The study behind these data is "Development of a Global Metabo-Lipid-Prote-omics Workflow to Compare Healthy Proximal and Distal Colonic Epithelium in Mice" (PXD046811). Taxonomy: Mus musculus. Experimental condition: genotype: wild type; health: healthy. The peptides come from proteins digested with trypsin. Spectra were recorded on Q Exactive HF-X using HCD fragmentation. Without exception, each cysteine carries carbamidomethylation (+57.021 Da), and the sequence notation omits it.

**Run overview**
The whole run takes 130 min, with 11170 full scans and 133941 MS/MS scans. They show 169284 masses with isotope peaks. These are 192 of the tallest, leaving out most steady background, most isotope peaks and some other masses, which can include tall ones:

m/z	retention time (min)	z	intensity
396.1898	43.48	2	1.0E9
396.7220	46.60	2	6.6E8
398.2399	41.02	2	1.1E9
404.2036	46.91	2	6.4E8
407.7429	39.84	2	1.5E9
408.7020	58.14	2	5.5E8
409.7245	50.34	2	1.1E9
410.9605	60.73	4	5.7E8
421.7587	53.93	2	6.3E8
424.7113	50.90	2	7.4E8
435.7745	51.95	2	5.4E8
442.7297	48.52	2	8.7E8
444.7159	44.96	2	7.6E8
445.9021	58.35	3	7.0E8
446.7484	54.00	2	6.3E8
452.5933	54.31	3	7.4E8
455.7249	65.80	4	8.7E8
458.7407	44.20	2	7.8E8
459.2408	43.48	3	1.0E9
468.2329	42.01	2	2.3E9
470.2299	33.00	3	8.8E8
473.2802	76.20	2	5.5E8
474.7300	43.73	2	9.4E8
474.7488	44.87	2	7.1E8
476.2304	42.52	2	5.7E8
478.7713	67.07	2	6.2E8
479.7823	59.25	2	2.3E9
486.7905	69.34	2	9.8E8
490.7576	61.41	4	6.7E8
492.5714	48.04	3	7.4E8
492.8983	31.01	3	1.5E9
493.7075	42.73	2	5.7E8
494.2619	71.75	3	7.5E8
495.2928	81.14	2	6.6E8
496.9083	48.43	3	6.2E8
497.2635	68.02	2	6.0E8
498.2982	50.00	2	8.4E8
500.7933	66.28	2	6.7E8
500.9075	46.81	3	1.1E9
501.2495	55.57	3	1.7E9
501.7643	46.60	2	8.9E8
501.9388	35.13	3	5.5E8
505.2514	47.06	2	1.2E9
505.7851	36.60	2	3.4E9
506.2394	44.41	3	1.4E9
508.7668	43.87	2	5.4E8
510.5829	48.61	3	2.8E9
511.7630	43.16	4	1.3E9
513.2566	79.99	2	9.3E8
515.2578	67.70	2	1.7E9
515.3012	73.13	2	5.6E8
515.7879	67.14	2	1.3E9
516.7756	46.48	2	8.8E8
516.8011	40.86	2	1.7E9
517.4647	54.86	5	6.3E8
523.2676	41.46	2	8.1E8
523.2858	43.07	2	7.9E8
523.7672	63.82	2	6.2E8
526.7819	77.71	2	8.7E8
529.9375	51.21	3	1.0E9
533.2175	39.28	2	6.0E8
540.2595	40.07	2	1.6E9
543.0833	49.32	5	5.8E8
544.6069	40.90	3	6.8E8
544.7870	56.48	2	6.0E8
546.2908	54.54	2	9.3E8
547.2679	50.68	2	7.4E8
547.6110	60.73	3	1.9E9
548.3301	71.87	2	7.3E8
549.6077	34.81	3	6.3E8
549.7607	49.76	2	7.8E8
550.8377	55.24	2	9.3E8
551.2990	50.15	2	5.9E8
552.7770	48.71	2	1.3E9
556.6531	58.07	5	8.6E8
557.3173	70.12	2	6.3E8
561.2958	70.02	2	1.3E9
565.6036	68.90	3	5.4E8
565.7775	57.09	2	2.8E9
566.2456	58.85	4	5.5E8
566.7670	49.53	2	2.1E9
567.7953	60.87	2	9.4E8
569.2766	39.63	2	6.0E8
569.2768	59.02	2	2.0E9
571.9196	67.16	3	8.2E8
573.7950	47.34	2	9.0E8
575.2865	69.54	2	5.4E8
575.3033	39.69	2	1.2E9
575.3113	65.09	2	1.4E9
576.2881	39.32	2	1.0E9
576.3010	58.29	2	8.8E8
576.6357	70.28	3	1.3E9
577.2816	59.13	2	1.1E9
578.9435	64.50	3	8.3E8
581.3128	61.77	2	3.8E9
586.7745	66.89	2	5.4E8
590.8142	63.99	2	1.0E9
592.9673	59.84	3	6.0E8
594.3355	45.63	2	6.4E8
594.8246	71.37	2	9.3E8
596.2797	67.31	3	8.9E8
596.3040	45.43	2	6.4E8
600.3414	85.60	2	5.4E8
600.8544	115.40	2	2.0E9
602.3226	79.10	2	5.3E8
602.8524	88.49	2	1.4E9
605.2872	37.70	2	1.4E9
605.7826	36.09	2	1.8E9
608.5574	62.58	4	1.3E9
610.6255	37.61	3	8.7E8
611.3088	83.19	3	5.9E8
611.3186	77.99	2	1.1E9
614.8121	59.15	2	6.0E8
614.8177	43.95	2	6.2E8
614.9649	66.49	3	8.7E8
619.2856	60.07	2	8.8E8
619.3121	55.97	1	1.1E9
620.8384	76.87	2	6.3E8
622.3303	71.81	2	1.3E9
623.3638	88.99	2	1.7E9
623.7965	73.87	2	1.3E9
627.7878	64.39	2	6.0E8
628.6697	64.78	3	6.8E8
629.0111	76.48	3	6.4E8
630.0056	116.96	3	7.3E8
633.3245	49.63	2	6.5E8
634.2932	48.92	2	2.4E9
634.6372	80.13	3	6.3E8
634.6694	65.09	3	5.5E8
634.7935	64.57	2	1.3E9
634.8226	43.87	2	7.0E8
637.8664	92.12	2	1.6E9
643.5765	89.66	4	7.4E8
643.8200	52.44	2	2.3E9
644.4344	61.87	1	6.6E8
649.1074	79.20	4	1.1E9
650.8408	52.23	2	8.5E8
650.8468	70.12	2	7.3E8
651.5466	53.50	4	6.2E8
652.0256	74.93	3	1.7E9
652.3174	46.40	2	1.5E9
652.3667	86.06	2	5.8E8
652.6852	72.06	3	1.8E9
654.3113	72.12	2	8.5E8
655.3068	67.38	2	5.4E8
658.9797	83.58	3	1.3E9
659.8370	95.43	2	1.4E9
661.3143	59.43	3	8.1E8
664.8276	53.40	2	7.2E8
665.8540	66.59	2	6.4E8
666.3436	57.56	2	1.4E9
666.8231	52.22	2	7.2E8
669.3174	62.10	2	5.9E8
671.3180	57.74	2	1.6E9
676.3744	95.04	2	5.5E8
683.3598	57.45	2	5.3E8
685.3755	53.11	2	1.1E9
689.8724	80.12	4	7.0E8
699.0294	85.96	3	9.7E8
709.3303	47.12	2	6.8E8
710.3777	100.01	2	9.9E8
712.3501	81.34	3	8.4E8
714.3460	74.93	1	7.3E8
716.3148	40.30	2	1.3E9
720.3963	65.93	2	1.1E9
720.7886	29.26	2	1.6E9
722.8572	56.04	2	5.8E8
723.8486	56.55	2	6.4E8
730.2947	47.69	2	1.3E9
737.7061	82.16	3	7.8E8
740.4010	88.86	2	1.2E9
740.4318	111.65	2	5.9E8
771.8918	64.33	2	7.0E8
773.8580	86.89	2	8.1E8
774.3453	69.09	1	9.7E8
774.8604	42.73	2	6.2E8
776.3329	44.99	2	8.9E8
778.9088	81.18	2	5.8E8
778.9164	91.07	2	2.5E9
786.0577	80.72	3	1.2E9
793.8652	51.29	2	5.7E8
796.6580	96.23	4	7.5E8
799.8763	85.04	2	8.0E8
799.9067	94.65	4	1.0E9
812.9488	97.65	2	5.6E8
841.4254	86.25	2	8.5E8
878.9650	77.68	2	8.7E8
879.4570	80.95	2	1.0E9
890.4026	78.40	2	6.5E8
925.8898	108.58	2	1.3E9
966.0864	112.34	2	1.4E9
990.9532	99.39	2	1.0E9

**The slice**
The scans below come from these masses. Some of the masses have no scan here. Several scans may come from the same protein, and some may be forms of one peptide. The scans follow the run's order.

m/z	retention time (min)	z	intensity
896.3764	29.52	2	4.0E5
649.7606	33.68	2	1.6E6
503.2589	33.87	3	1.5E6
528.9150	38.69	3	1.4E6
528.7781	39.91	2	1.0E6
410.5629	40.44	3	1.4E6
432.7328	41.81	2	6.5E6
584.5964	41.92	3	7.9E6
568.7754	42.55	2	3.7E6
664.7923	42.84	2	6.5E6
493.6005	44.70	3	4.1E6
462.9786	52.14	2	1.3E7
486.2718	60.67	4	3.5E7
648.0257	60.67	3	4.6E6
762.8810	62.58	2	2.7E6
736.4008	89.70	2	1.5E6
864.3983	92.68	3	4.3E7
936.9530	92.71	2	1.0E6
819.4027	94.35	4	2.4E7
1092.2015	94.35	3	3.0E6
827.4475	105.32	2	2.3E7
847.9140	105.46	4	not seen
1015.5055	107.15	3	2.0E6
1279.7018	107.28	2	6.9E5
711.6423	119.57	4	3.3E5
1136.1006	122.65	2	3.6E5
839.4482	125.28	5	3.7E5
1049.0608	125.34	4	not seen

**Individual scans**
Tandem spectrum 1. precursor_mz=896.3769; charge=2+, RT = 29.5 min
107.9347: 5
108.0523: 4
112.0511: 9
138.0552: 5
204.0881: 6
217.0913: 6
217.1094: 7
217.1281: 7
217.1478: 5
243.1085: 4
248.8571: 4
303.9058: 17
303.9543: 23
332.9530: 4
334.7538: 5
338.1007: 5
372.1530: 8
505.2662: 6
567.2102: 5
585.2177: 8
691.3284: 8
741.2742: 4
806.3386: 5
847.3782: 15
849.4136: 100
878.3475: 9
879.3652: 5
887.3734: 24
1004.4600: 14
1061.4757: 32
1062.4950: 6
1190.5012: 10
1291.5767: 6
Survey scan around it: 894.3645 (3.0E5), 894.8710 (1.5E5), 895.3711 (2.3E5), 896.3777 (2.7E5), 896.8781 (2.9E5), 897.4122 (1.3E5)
Potential peptides:
1. QNEETEGPTDGEGTAEK	99%
Protein: Ras-responsive element-binding protein 1 (Rreb1, Q3UH06)
Assigned peaks:
y5 505.2662
y7 691.3284
y8 806.3386
y10 1004.4600
y11 1061.4757
y12 1190.5012
y13 1291.5767
b2 243.1085
b3 372.1530
b5-NH3 585.2177
precursor-H2O(2+) 887.3734

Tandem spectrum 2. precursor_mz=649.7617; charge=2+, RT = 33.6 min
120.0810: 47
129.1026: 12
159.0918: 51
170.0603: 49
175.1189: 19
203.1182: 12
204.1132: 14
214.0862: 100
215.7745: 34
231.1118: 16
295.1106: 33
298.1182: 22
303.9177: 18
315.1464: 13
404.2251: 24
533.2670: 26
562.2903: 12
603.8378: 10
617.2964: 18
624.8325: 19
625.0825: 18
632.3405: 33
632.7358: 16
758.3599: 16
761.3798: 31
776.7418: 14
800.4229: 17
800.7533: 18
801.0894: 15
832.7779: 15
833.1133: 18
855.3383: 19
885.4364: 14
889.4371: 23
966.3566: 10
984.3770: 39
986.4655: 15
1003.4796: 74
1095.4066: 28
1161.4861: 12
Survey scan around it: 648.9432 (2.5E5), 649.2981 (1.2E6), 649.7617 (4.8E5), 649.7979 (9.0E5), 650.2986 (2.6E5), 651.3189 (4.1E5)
Potential peptides:
1. WQETCCDATK	60%
Protein: BAR/IMD domain-containing adapter protein 2-like 1 (Baiap2l1, Q9DBJ3), if the peptide is right
Assigned peaks:
y7 855.3383
y8 984.3770
b2 315.1464
y1-H2O 129.1026
y8-H2O 966.3566
y9-NH3 1095.4066
b2-NH3 298.1182
Imm-W 159.0918
Another precursor seems to contribute: FM[+15.9949]NQEVETQR (2+), giving y1 175.1189, b2 295.1106, y3 404.2251, y4 533.2670, y5 632.3405, y6 761.3798, y7 889.4371, y8 1003.4796

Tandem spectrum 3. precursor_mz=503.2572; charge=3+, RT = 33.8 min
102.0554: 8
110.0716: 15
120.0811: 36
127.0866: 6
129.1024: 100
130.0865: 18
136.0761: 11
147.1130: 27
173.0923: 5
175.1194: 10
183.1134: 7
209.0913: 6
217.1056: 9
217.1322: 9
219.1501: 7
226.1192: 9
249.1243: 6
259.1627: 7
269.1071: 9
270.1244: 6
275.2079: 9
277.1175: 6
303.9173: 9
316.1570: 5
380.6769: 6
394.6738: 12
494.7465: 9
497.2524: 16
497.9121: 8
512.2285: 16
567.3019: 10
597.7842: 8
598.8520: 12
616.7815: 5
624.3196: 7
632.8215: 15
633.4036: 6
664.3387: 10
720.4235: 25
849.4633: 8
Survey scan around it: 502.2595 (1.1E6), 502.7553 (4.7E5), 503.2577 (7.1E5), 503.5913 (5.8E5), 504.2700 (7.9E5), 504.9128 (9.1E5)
Potential peptides:
1. DKMHFESGSTLKK	99%
Protein: Ubiquitin carboxyl-terminal hydrolase isozyme L3 (Uchl3, Q9JKB1)
Assigned peaks:
y1 147.1130
y2 275.2079
y7 720.4235
y8 849.4633
y10(2+) 567.3019
y11(2+) 632.8215
b4 512.2285
b6(2+) 394.6738
y1-H2O 129.1024
y1-NH3 130.0865
b2-H2O 226.1192
precursor-H2O(3+) 497.2524
internal FE-CO 249.1243
internal MH 269.1071
internal FE 277.1175
Imm-E 102.0554
Imm-H 110.0716
Imm-F 120.0811

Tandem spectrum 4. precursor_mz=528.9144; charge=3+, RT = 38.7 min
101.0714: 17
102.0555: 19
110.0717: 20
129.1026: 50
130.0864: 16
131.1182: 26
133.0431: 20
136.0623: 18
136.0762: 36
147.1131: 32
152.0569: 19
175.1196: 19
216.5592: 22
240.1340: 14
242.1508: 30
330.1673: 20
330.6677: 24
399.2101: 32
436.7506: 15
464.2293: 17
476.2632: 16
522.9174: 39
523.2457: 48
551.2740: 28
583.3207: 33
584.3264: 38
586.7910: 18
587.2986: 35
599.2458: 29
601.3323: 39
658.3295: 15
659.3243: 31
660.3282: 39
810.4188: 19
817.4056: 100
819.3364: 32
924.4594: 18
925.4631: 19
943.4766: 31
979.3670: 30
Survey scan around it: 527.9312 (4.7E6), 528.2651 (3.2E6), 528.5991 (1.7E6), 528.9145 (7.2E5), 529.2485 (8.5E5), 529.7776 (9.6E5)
Potential peptides:
1. QKHVLCGYCYEK	90%
Protein: Large ribosomal subunit protein bL32m (Mrpl32, Q9DCI9)
Assigned peaks:
y1 147.1131
y4 599.2458
y6 819.3364
y7 979.3670
y1-H2O 129.1026
y1-NH3 130.0864
b2-NH3 240.1340
b4-NH3 476.2632
a1 101.0714
precursor-H2O(3+) 522.9174
precursor-NH3(3+) 523.2457
Imm-E 102.0555
Imm-H 110.0717
Imm-C(cam) 133.0431
Imm-Y 136.0762

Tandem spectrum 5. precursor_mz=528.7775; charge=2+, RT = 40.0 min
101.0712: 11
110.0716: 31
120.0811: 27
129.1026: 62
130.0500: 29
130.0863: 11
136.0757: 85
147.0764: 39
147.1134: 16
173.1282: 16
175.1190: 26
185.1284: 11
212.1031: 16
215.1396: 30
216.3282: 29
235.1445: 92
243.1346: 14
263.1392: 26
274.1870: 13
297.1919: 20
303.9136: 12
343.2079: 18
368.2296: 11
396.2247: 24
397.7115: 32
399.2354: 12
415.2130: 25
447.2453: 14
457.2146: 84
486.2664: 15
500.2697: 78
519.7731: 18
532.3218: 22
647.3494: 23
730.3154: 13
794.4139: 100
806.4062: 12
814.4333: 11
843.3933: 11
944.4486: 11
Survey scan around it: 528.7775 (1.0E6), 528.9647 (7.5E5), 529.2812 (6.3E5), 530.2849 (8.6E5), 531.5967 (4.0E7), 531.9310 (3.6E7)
Potential peptides:
1. YVFDTQKR	99%
Protein: Selenocysteine-specific elongation factor (Eefsec, Q9JHW4)
Assigned peaks:
y1 175.1190
y4 532.3218
y5 647.3494
y6 794.4139
y6(2+) 397.7115
y7(2+) 447.2453
b2 263.1392
a2 235.1445
precursor-H2O(2+) 519.7731
Imm-Q 101.0712
Imm-F 120.0811
Imm-Y 136.0757

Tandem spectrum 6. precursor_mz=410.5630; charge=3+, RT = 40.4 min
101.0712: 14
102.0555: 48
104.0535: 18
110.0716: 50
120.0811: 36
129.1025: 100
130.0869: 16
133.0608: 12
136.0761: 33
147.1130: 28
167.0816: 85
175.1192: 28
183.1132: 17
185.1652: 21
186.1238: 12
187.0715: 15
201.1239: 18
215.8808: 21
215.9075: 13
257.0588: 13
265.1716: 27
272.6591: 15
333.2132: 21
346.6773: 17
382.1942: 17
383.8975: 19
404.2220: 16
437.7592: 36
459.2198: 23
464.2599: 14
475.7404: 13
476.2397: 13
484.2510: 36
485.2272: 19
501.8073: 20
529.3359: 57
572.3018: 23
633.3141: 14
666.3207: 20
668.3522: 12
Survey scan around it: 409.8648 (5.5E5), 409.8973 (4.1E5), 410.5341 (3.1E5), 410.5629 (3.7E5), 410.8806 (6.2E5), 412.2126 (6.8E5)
Potential peptides:
1. GKSGEIEPVSVK	99%
Protein: 10 kDa heat shock protein, mitochondrial (Hspe1, Q64433)
Assigned peaks:
y1 147.1130
y3 333.2132
y5 529.3359
y5(2+) 265.1716
b2 186.1238
b5 459.2198
b6 572.3018
y1-H2O 129.1025
y1-NH3 130.0869
Imm-E 102.0555

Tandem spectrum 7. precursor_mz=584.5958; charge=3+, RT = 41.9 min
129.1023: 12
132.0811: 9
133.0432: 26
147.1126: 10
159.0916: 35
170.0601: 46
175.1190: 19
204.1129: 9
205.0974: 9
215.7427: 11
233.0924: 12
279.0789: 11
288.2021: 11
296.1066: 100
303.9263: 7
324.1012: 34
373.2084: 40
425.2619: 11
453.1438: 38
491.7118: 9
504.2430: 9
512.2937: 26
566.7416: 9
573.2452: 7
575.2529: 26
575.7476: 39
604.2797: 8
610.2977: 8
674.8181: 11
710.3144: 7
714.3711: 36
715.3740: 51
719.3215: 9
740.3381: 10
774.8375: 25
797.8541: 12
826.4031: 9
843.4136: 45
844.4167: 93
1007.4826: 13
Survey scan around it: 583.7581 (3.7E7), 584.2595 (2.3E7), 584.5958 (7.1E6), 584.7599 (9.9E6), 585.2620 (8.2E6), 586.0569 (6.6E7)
Potential peptides:
1. WQETCCDATKVPEK	90%
Protein: BAR/IMD domain-containing adapter protein 2-like 1 (Baiap2l1, Q9DBJ3)
Assigned peaks:
y1 147.1126
y3 373.2084
y10(2+) 604.2797
y12(2+) 719.3215
y1-H2O 129.1023
y12-H2O(2+) 710.3144
y13-NH3(2+) 774.8375
Imm-C(cam) 133.0432
Imm-W 159.0916
Another precursor seems to contribute: CYEMASHLR (2+), giving y1 175.1190, y2 288.2021, b2 324.1012, y3 425.2619, b3 453.1438, y4 512.2937, y6 714.3711, y7 843.4136

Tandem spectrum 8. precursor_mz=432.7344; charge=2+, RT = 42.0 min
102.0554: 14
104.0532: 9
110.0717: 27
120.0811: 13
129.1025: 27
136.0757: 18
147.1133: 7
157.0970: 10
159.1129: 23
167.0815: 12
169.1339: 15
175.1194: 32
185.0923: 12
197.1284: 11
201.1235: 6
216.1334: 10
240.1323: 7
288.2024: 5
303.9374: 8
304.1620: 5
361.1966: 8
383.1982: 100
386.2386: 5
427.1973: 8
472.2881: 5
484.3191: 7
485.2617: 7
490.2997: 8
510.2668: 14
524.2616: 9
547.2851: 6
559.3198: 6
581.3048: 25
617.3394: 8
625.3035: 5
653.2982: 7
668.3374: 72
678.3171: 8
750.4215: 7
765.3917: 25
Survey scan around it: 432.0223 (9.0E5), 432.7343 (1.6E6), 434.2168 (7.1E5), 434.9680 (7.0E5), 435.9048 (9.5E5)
Potential peptides:
1. VPSASTFR	99%
Protein: BAR/IMD domain-containing adapter protein 2-like 1 (Baiap2l1, Q9DBJ3)
Assigned peaks:
y1 175.1194
y4 510.2668
y5 581.3048
y6 668.3374
y7 765.3917
y7(2+) 383.1982
b2 197.1284
a2 169.1339
internal PS-CO 157.0970
internal PS-H2O 167.0815
internal PS 185.0923
Imm-F 120.0811

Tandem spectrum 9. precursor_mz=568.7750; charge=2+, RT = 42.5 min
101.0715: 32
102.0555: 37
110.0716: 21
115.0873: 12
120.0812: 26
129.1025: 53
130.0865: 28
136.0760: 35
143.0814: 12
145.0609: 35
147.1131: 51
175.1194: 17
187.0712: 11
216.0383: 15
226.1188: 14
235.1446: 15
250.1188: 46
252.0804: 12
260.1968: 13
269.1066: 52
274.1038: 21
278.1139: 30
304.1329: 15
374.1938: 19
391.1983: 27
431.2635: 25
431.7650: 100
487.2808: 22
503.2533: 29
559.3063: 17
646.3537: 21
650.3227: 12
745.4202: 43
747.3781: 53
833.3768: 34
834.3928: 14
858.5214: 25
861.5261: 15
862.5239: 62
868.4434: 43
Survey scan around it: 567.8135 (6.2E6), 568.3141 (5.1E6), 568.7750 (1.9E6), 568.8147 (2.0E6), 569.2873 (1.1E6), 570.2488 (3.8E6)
Potential peptides:
1. MHFESGSTLK	90%
Protein: Ubiquitin carboxyl-terminal hydrolase isozyme L3 (Uchl3, Q9JKB1)
Assigned peaks:
y1 147.1131
y2 260.1968
y8 868.4434
y9(2+) 503.2533
b2 269.1066
y1-H2O 129.1025
y1-NH3 130.0865
internal ESG 274.1038
Imm-E 102.0555
Imm-H 110.0716
Imm-F 120.0812

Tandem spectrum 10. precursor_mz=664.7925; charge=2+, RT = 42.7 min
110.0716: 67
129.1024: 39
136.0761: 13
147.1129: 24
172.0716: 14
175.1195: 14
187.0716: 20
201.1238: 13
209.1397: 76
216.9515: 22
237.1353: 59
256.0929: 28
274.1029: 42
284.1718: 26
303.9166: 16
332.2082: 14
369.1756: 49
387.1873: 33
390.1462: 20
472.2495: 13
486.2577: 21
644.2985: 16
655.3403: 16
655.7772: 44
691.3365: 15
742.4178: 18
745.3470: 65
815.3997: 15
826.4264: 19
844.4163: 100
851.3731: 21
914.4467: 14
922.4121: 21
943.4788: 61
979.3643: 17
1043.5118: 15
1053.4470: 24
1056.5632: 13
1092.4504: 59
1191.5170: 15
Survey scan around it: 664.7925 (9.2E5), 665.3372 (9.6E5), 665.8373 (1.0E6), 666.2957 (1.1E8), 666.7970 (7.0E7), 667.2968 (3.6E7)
Potential peptides:
1. HVLCGYCYEK	99%
Protein: Large ribosomal subunit protein bL32m (Mrpl32, Q9DCI9)
Assigned peaks:
y1 147.1129
y7 979.3643
y8 1092.4504
y9 1191.5170
b2 237.1353
y1-H2O 129.1024
b3-H2O 332.2082
a2 209.1397
Imm-H 110.0716
Imm-Y 136.0761
Another precursor seems to contribute: DASLVVTTSGDHK (2+), giving b2 187.0716, b3 274.1029, y2 284.1718, b4 387.1873, b5 486.2577, y6 644.2985, y7 745.3470, y8 844.4163, y9 943.4788, y10 1056.5632

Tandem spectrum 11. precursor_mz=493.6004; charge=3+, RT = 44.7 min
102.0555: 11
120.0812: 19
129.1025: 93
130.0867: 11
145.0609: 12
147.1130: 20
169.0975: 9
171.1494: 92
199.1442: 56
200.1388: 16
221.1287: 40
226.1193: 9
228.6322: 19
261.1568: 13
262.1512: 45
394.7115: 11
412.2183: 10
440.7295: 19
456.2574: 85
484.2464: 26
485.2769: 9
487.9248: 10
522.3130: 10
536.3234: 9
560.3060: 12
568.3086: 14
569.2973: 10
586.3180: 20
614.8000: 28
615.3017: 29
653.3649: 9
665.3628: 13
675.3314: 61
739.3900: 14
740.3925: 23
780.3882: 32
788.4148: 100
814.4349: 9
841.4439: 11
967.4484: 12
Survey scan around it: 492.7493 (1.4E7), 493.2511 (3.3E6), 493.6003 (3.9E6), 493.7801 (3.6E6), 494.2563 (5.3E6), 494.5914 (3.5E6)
Potential peptides:
1. KLNETLDENFKK	99%
Protein: BAR/IMD domain-containing adapter protein 2-like 1 (Baiap2l1, Q9DBJ3)
Assigned peaks:
y1 147.1130
y4 536.3234
y5 665.3628
y6 780.3882
b4 485.2769
b5 586.3180
b7 814.4349
y1-H2O 129.1025
y1-NH3 130.0867
b5-H2O 568.3086
b5-NH3 569.2973
precursor-NH3(3+) 487.9248
Imm-E 102.0555
Imm-F 120.0812

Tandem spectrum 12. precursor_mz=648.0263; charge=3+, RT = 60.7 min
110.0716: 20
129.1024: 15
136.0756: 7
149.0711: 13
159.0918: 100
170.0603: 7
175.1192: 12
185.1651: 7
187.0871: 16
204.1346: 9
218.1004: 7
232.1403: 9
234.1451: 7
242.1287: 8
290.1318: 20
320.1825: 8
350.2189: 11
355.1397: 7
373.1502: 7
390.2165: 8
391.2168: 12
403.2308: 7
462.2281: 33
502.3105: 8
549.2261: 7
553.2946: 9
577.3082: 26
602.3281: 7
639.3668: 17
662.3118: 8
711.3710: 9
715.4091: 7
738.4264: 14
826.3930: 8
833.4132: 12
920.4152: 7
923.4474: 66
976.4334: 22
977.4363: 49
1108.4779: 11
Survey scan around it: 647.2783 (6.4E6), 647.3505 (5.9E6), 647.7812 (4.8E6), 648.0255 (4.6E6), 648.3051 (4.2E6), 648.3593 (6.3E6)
Potential peptides:
1. VIHGNQIATNGVVHVIDR	90%
Protein: Periostin (Postn, Q62009)
Assigned peaks:
y1 175.1192
y3 403.2308
y5(2+) 320.1825
y6 738.4264
y16(3+) 577.3082
b3 350.2189
b11(2+) 553.2946
a2 185.1651
Imm-H 110.0716
Another precursor seems to contribute: EGWPDSAYGVSK (2+), giving y2 234.1451, b3 373.1502, y7 711.3710, y8 826.3930, y9 923.4474

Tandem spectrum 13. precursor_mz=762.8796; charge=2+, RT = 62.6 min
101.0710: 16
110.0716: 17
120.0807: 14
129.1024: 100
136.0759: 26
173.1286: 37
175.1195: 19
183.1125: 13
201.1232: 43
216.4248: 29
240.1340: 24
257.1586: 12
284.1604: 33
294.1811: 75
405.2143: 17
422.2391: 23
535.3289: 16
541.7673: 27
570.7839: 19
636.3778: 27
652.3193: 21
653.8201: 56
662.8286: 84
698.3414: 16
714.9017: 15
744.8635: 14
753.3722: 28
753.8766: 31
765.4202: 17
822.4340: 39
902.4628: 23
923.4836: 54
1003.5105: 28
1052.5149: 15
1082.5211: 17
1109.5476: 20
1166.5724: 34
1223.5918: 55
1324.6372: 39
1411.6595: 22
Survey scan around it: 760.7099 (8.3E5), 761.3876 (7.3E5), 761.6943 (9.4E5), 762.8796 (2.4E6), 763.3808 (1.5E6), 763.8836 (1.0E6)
Potential peptides:
1. ISTGGGETGETLQKF	99%
Protein: Periostin (Postn, Q62009)
Assigned peaks:
y2 294.1811
y3 422.2391
y4 535.3289
y5 636.3778
y6 765.4202
y7 822.4340
y8 923.4836
y9 1052.5149
y10 1109.5476
y11 1166.5724
y12 1223.5918
y13 1324.6372
y13(2+) 662.8286
y14 1411.6595
b2 201.1232
y3-NH3 405.2143
y13-H2O(2+) 653.8201
b2-H2O 183.1125
b3-H2O 284.1604
a2 173.1286
precursor-H2O(2+) 753.8766
internal QK 257.1586
Imm-Q 101.0710
Imm-F 120.0807

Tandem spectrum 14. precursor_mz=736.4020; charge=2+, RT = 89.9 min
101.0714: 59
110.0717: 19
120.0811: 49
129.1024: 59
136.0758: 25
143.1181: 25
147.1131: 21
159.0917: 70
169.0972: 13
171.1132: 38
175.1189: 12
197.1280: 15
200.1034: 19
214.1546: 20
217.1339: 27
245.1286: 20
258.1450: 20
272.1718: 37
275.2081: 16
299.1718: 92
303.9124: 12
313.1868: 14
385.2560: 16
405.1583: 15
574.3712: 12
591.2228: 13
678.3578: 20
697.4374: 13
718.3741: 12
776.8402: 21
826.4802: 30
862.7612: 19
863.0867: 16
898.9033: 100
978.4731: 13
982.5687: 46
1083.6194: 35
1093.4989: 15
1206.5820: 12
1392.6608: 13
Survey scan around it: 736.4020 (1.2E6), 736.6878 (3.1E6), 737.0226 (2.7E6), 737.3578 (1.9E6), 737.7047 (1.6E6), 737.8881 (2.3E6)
Potential peptides:
1. IGSMTGVEQALLPR	99%
Protein: Anion exchange protein 2 (Slc4a2, P13808)
Assigned peaks:
y1 175.1189
y2 272.1718
y3 385.2560
y6 697.4374
y7 826.4802
y9 982.5687
y10 1083.6194
b2 171.1132
b3 258.1450
a2 143.1181
internal QAL 313.1868
Imm-Q 101.0714
Another precursor seems to contribute: VAQIPFCGEIDCEDWIKK (3+), giving y1 147.1131, y2 275.2081, b3 299.1718, y4 574.3712, y7 978.4731, y8 1093.4989, y9 1206.5820

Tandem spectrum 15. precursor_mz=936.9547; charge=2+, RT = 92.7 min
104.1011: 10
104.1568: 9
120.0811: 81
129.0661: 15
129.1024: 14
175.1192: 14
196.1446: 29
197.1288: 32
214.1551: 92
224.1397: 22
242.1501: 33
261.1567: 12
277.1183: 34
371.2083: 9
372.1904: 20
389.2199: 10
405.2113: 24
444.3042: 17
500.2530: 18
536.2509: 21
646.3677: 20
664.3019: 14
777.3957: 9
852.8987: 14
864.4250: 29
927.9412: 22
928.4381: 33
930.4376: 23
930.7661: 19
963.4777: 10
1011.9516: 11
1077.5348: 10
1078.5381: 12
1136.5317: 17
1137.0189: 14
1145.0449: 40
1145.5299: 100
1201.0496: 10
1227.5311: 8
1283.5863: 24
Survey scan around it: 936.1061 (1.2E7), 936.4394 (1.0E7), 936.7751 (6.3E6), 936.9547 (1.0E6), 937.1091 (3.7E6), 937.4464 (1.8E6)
Potential peptides:
1. APSNEAWENLDSDIRR	55%
Protein: Periostin (Postn, Q62009), if the peptide is right
Assigned peaks:
y1 175.1192
y3 444.3042
y5 646.3677
y14(2+) 852.8987
b11 1227.5311
precursor-H2O(2+) 927.9412
precursor-NH3(2+) 928.4381

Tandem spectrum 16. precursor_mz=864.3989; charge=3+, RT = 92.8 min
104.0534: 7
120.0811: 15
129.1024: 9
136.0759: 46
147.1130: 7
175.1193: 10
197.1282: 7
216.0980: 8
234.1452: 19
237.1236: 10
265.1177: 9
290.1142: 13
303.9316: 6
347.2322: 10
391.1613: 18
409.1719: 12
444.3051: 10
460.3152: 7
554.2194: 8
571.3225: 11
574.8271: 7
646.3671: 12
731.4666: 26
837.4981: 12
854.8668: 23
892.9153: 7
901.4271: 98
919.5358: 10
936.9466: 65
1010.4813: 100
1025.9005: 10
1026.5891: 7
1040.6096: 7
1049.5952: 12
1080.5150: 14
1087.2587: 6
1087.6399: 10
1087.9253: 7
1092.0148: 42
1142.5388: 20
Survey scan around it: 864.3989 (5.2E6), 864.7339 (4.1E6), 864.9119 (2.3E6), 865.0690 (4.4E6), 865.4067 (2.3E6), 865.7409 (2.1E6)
Potential peptides:
1. GSYTYFAPSNEAWENLDSDIRR	90%
Protein: Periostin (Postn, Q62009)
Assigned peaks:
y1 175.1193
y3 444.3051
y5 646.3671
y15(2+) 901.4271
y16(2+) 936.9466
y17(2+) 1010.4813
y18(2+) 1092.0148
y19(2+) 1142.5388
b4 409.1719
y15-NH3(2+) 892.9153
b3-H2O 290.1142
b4-H2O 391.1613
internal YT-CO 237.1236
internal YT 265.1177
Imm-F 120.0811
Imm-Y 136.0759
Another precursor seems to contribute: ECEHCDCLQGFQLTHSLGGGTGSGMGTLLISK (4+), giving y1 147.1130, y2 234.1452, y3 347.2322, y4 460.3152, y7 731.4666, y9 919.5358

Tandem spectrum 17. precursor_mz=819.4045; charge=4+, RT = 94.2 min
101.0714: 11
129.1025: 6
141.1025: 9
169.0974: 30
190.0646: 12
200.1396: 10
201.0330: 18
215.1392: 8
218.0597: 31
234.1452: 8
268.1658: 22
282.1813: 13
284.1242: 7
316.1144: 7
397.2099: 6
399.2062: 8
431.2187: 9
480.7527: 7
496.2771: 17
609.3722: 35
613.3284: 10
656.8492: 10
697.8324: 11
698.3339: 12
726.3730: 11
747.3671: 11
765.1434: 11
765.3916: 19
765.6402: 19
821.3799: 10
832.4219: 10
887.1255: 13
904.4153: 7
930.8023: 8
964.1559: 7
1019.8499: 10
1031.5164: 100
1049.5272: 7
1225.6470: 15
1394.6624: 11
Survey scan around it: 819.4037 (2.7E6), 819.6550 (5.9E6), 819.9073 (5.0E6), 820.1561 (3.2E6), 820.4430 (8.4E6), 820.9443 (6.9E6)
Potential peptides:
1. GCPAVMPIDHVYGTLGIVGATTTQHYSDVSK	90%
Protein: Periostin (Postn, Q62009)
Assigned peaks:
y2 234.1452
y6 698.3339
y13 1394.6624
y13(2+) 697.8324
y14(2+) 747.3671
y16(2+) 832.4219
y20(2+) 1049.5272
y25(3+) 887.1255
y26(3+) 930.8023
y29(3+) 1019.8499
y29(4+) 765.1434
b2 218.0597
y1-H2O 129.1025
y4-NH3 431.2187
a2 190.0646
internal PAV 268.1658
internal PAVM 399.2062
Imm-Q 101.0714
y29(4+) iso1 765.3916
y29(4+) iso2 765.6402

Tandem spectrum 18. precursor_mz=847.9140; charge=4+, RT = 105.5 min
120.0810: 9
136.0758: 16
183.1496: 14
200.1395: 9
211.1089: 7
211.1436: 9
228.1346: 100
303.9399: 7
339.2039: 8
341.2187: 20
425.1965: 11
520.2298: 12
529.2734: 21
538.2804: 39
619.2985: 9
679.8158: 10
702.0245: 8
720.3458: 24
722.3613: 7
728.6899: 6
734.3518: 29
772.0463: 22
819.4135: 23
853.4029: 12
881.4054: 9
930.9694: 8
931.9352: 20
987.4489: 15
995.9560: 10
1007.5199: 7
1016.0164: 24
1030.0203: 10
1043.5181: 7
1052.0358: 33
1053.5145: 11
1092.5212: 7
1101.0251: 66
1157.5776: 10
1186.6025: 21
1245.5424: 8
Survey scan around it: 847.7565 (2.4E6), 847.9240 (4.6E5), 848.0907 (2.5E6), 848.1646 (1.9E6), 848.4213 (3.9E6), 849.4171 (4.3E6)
Potential peptides:
1. HGMVIPSMYN[+0.9840]NLGLFINHYPNGVVTVNCAR	45%
2. HGMVIPSMYNN[+0.9840]LGLFINHYPNGVVTVNCAR	40%
Positional isomers that this scan does not fully resolve.
Protein: Periostin (Postn, Q62009)
Assigned peaks for the first candidate:
y4 520.2298
y5 619.2985
y6 720.3458
y7 819.4135
y11 1186.6025
y16(2+) 930.9694
y18(2+) 1016.0164
b4 425.1965
b5 538.2804
b7 722.3613
b8 853.4029
b11 1245.5424
b12(2+) 679.8158
Imm-F 120.0810
Imm-Y 136.0758

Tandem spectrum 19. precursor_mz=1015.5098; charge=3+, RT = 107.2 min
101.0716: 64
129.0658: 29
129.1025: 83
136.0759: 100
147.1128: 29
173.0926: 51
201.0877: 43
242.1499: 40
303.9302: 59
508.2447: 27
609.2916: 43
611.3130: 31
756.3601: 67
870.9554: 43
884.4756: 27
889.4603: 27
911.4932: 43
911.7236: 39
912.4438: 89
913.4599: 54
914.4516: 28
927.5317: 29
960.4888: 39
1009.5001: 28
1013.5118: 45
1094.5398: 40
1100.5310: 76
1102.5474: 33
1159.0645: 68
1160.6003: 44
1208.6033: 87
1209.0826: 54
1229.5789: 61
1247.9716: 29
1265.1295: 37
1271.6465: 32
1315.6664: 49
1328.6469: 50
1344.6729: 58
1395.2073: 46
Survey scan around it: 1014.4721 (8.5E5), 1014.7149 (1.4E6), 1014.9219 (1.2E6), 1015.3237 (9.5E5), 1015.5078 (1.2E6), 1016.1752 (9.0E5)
Potential peptides:
1. GAQTGTLVEEMVAVASGTAGGDDGGAAGRPLTK	90%
Protein: a variant or close relative of Anion exchange protein 2 (Slc4a2, P13808)
Assigned peaks:
y1 147.1128
y10 927.5317
y14 1271.6465
y24(2+) 1094.5398
y25(2+) 1159.0645
y26(2+) 1208.6033
y27(2+) 1265.1295
y28(2+) 1315.6664
b2 129.0658
y1-H2O 129.1025
b7-H2O 611.3130
a2 101.0716
precursor-H2O(3+) 1009.5001
internal AVA 242.1499

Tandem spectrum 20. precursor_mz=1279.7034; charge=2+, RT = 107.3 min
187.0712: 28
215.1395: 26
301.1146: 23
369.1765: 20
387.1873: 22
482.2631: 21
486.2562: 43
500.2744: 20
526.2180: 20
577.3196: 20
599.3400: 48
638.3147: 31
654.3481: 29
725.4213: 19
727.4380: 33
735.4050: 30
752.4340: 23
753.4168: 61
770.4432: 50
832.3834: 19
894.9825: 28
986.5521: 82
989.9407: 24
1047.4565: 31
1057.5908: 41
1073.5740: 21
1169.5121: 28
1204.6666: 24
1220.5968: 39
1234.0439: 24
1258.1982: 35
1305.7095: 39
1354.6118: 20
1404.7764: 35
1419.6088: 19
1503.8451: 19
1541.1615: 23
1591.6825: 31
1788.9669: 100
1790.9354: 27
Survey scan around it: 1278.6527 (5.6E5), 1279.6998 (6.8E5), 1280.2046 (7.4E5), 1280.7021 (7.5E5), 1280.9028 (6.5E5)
Potential peptides:
1. VETGVLK[+43.0058]PGMVVTFAPVNVTTEVK	40%
Protein: Elongation factor 1-alpha 1 (Eef1a1, P10126), if the peptide is right
Assigned peaks:
y5 577.3196
y9 986.5521
y10 1057.5908
y11 1204.6666
y12 1305.7095
y13 1404.7764
y14 1503.8451
y17 1788.9669
y17(2+) 894.9825
b4 387.1873
b5 486.2562
b6 599.3400
b7 770.4432
b4-H2O 369.1765
b7-NH3 753.4168

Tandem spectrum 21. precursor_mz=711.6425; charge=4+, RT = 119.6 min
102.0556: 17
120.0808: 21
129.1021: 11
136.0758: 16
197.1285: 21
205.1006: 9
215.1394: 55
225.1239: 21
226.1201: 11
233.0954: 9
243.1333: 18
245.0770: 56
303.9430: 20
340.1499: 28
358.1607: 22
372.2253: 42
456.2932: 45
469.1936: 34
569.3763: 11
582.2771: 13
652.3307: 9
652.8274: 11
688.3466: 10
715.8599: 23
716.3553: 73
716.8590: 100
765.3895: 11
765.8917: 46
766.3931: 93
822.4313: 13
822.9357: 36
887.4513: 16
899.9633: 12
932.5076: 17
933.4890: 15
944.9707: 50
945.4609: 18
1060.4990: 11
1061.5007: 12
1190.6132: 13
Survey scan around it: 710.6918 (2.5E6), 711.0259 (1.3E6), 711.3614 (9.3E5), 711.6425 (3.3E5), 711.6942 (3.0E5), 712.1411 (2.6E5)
Potential peptides:
1. LAFHGVLLQGLEDKNYIESFLPALR	60%
Protein: Selenocysteine-specific elongation factor (Eefsec, Q9JHW4), if the peptide is right
Assigned peaks:
y4 456.2932
y5 569.3763
y8 932.5076
b16(2+) 899.9633
Imm-E 102.0556
Imm-F 120.0808
Imm-Y 136.0758

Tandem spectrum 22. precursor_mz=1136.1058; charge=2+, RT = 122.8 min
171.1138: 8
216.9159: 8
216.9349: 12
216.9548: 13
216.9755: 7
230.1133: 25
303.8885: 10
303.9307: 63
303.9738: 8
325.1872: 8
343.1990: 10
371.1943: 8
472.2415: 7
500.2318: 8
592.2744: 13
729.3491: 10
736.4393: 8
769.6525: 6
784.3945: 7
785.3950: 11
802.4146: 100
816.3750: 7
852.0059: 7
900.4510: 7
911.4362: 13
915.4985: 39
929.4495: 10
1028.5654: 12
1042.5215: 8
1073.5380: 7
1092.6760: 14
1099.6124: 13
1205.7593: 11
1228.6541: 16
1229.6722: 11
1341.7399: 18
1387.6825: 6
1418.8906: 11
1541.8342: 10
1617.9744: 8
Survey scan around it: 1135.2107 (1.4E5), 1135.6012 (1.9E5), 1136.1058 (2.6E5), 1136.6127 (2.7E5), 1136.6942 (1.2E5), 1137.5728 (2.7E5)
Potential peptides:
1. TQLEQESIIEALLPLNMEAK as its M+1 isotope	99%
Protein: Ras-responsive element-binding protein 1 (Rreb1, Q3UH06)
Assigned peaks:
y5 592.2744
y7 802.4146
y8 915.4985
y9 1028.5654
y10 1099.6124
y11 1228.6541
y12 1341.7399
y14 1541.8342
b2 230.1133
b3 343.1990
b4 472.2415
b6 729.3491
b7 816.3750
b8 929.4495
b9 1042.5215
y7-H2O 784.3945
y7-NH3 785.3950
b3-H2O 325.1872
b8-H2O 911.4362
internal QLE 371.1943
internal LEQE 500.2318

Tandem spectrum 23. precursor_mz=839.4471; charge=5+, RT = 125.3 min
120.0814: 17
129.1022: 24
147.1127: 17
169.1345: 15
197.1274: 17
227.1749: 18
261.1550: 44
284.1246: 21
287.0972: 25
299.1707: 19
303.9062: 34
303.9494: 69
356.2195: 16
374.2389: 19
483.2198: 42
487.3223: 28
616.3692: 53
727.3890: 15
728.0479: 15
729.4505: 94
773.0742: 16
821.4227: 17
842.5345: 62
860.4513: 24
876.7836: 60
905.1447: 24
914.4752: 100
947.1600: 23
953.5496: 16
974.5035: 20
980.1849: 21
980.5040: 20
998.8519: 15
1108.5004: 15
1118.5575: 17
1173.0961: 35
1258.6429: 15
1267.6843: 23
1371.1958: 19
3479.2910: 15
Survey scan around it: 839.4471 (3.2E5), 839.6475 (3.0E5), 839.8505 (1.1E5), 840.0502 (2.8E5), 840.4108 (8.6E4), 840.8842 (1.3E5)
Potential peptides:
1. SKESDIMTTN[+0.9840]GVIHVVDKLLYPADIPVGNDQLLELLNK	50%
Protein: Periostin (Postn, Q62009), if the peptide is right
Assigned peaks:
y1 147.1127
y2 261.1550
y3 374.2389
y4 487.3223
y5 616.3692
y6 729.4505
y7 842.5345
b20(3+) 728.0479
b21(2+) 1173.0961
b24(3+) 876.7836
b25(2+) 1371.1958
b25(3+) 914.4752
b28(3+) 998.8519
y1-H2O 129.1022
y6-H2O(2+) 356.2195
internal PV-CO 169.1345
internal PV 197.1274
internal LL 227.1749
internal PAD 284.1246
internal GND 287.0972
internal PVGND 483.2198

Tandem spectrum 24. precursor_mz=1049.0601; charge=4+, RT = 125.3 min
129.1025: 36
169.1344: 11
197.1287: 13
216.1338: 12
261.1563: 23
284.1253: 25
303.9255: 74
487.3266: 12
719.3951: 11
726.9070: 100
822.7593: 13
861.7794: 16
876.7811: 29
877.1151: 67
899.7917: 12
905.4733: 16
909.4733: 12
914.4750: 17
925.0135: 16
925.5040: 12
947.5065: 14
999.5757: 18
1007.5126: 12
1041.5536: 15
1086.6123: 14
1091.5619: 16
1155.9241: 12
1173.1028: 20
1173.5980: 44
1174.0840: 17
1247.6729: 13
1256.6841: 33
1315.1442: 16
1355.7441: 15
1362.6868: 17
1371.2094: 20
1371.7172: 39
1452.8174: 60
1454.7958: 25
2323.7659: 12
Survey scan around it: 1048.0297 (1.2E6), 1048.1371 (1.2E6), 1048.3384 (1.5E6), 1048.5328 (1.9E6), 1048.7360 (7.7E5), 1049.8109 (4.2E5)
Potential peptides:
1. SKESDIMTTN[+0.9840]GVIHVVDKLLYPADIPVGNDQLLELLNK	45%
Protein: Periostin (Postn, Q62009), if the peptide is right
Assigned peaks:
y2 261.1563
y4 487.3266
y11 1256.6841
y12 1355.7441
y13 1452.8174
y13(2+) 726.9070
y17(2+) 925.0135
b2 216.1338
b20(2+) 1091.5619
b21(2+) 1173.1028
b24(3+) 876.7811
b25(2+) 1371.2094
b25(3+) 914.4750
y1-H2O 129.1025
b25-NH3(2+) 1362.6868
internal PV-CO 169.1344
internal PV 197.1287
internal PAD 284.1253
b24(3+) iso1 877.1151
b21(2+) iso1 1173.5980
b25(2+) iso1 1371.7172

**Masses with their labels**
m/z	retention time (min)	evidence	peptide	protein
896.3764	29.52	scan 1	QNEETEGPTDGEGTAEK	Rreb1
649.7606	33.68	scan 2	WQETCCDATK (uncertain)	Baiap2l1, if the peptide is right
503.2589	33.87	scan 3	DKMHFESGSTLKK	Uchl3
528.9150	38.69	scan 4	QKHVLCGYCYEK	Mrpl32
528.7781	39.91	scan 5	YVFDTQKR	Eefsec
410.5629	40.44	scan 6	GKSGEIEPVSVK	Hspe1
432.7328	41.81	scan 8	VPSASTFR	Baiap2l1
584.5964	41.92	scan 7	WQETCCDATKVPEK	Baiap2l1
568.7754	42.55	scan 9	MHFESGSTLK	Uchl3
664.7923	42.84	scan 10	HVLCGYCYEK	Mrpl32
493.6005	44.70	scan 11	KLNETLDENFKK	Baiap2l1
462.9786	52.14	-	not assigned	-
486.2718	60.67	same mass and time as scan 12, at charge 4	VIHGNQIATNGVVHVIDR	Postn
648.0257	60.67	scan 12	VIHGNQIATNGVVHVIDR	Postn
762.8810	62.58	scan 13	ISTGGGETGETLQKF	Postn
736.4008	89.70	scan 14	IGSMTGVEQALLPR	Slc4a2
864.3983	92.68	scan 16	GSYTYFAPSNEAWENLDSDIRR	Postn
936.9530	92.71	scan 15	APSNEAWENLDSDIRR (uncertain)	Postn, if the peptide is right
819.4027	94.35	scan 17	GCPAVMPIDHVYGTLGIVGATTTQHYSDVSK	Postn
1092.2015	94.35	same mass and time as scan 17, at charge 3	GCPAVMPIDHVYGTLGIVGATTTQHYSDVSK	Postn
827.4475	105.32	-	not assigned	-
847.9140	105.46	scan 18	HGMVIPSMYN[+0.9840]NLGLFINHYPNGVVTVNCAR (site uncertain)	Postn
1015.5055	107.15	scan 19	GAQTGTLVEEMVAVASGTAGGDDGGAAGRPLTK	a variant or close relative of Slc4a2
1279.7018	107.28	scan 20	VETGVLK[+43.0058]PGMVVTFAPVNVTTEVK (only a guess)	Eef1a1, if the peptide is right
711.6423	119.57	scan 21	LAFHGVLLQGLEDKNYIESFLPALR (uncertain)	Eefsec, if the peptide is right
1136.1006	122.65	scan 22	TQLEQESIIEALLPLNMEAK as its M+1 isotope	Rreb1
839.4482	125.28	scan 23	SKESDIMTTN[+0.9840]GVIHVVDKLLYPADIPVGNDQLLELLNK (uncertain)	Postn, if the peptide is right
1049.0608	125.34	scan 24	SKESDIMTTN[+0.9840]GVIHVVDKLLYPADIPVGNDQLLELLNK (only a guess)	Postn, if the peptide is right

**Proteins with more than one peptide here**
- Scans 1 and 22: 2 peptides of Ras-responsive element-binding protein 1 (Rreb1, Q3UH06). These scans cover residues 592-611 and 1479-1495 of its 1700 residues.
- Scans 3 and 9: 2 peptides of Ubiquitin carboxyl-terminal hydrolase isozyme L3 (Uchl3, Q9JKB1). These scans cover residues 109-121 of its 230 residues.
- Scans 4 and 10: 2 peptides of Large ribosomal subunit protein bL32m (Mrpl32, Q9DCI9). These scans cover residues 117-128 of its 187 residues.
- Scans 7, 8 and 11: 3 peptides of BAR/IMD domain-containing adapter protein 2-like 1 (Baiap2l1, Q9DBJ3). These scans cover residues 84-95, 225-238 and 457-464 of its 514 residues. Scan 2 may belong here too.
- Scans 12, 13, 16, 17 and 18: 5 peptides of Periostin (Postn, Q62009). These scans cover residues 93-123, 132-153, 183-230 and 767-781 of its 838 residues. Scans 15, 23 and 24 may belong here too.
- Scans 14 and 19: 2 peptides of Anion exchange protein 2 (Slc4a2, P13808) or of its close relatives.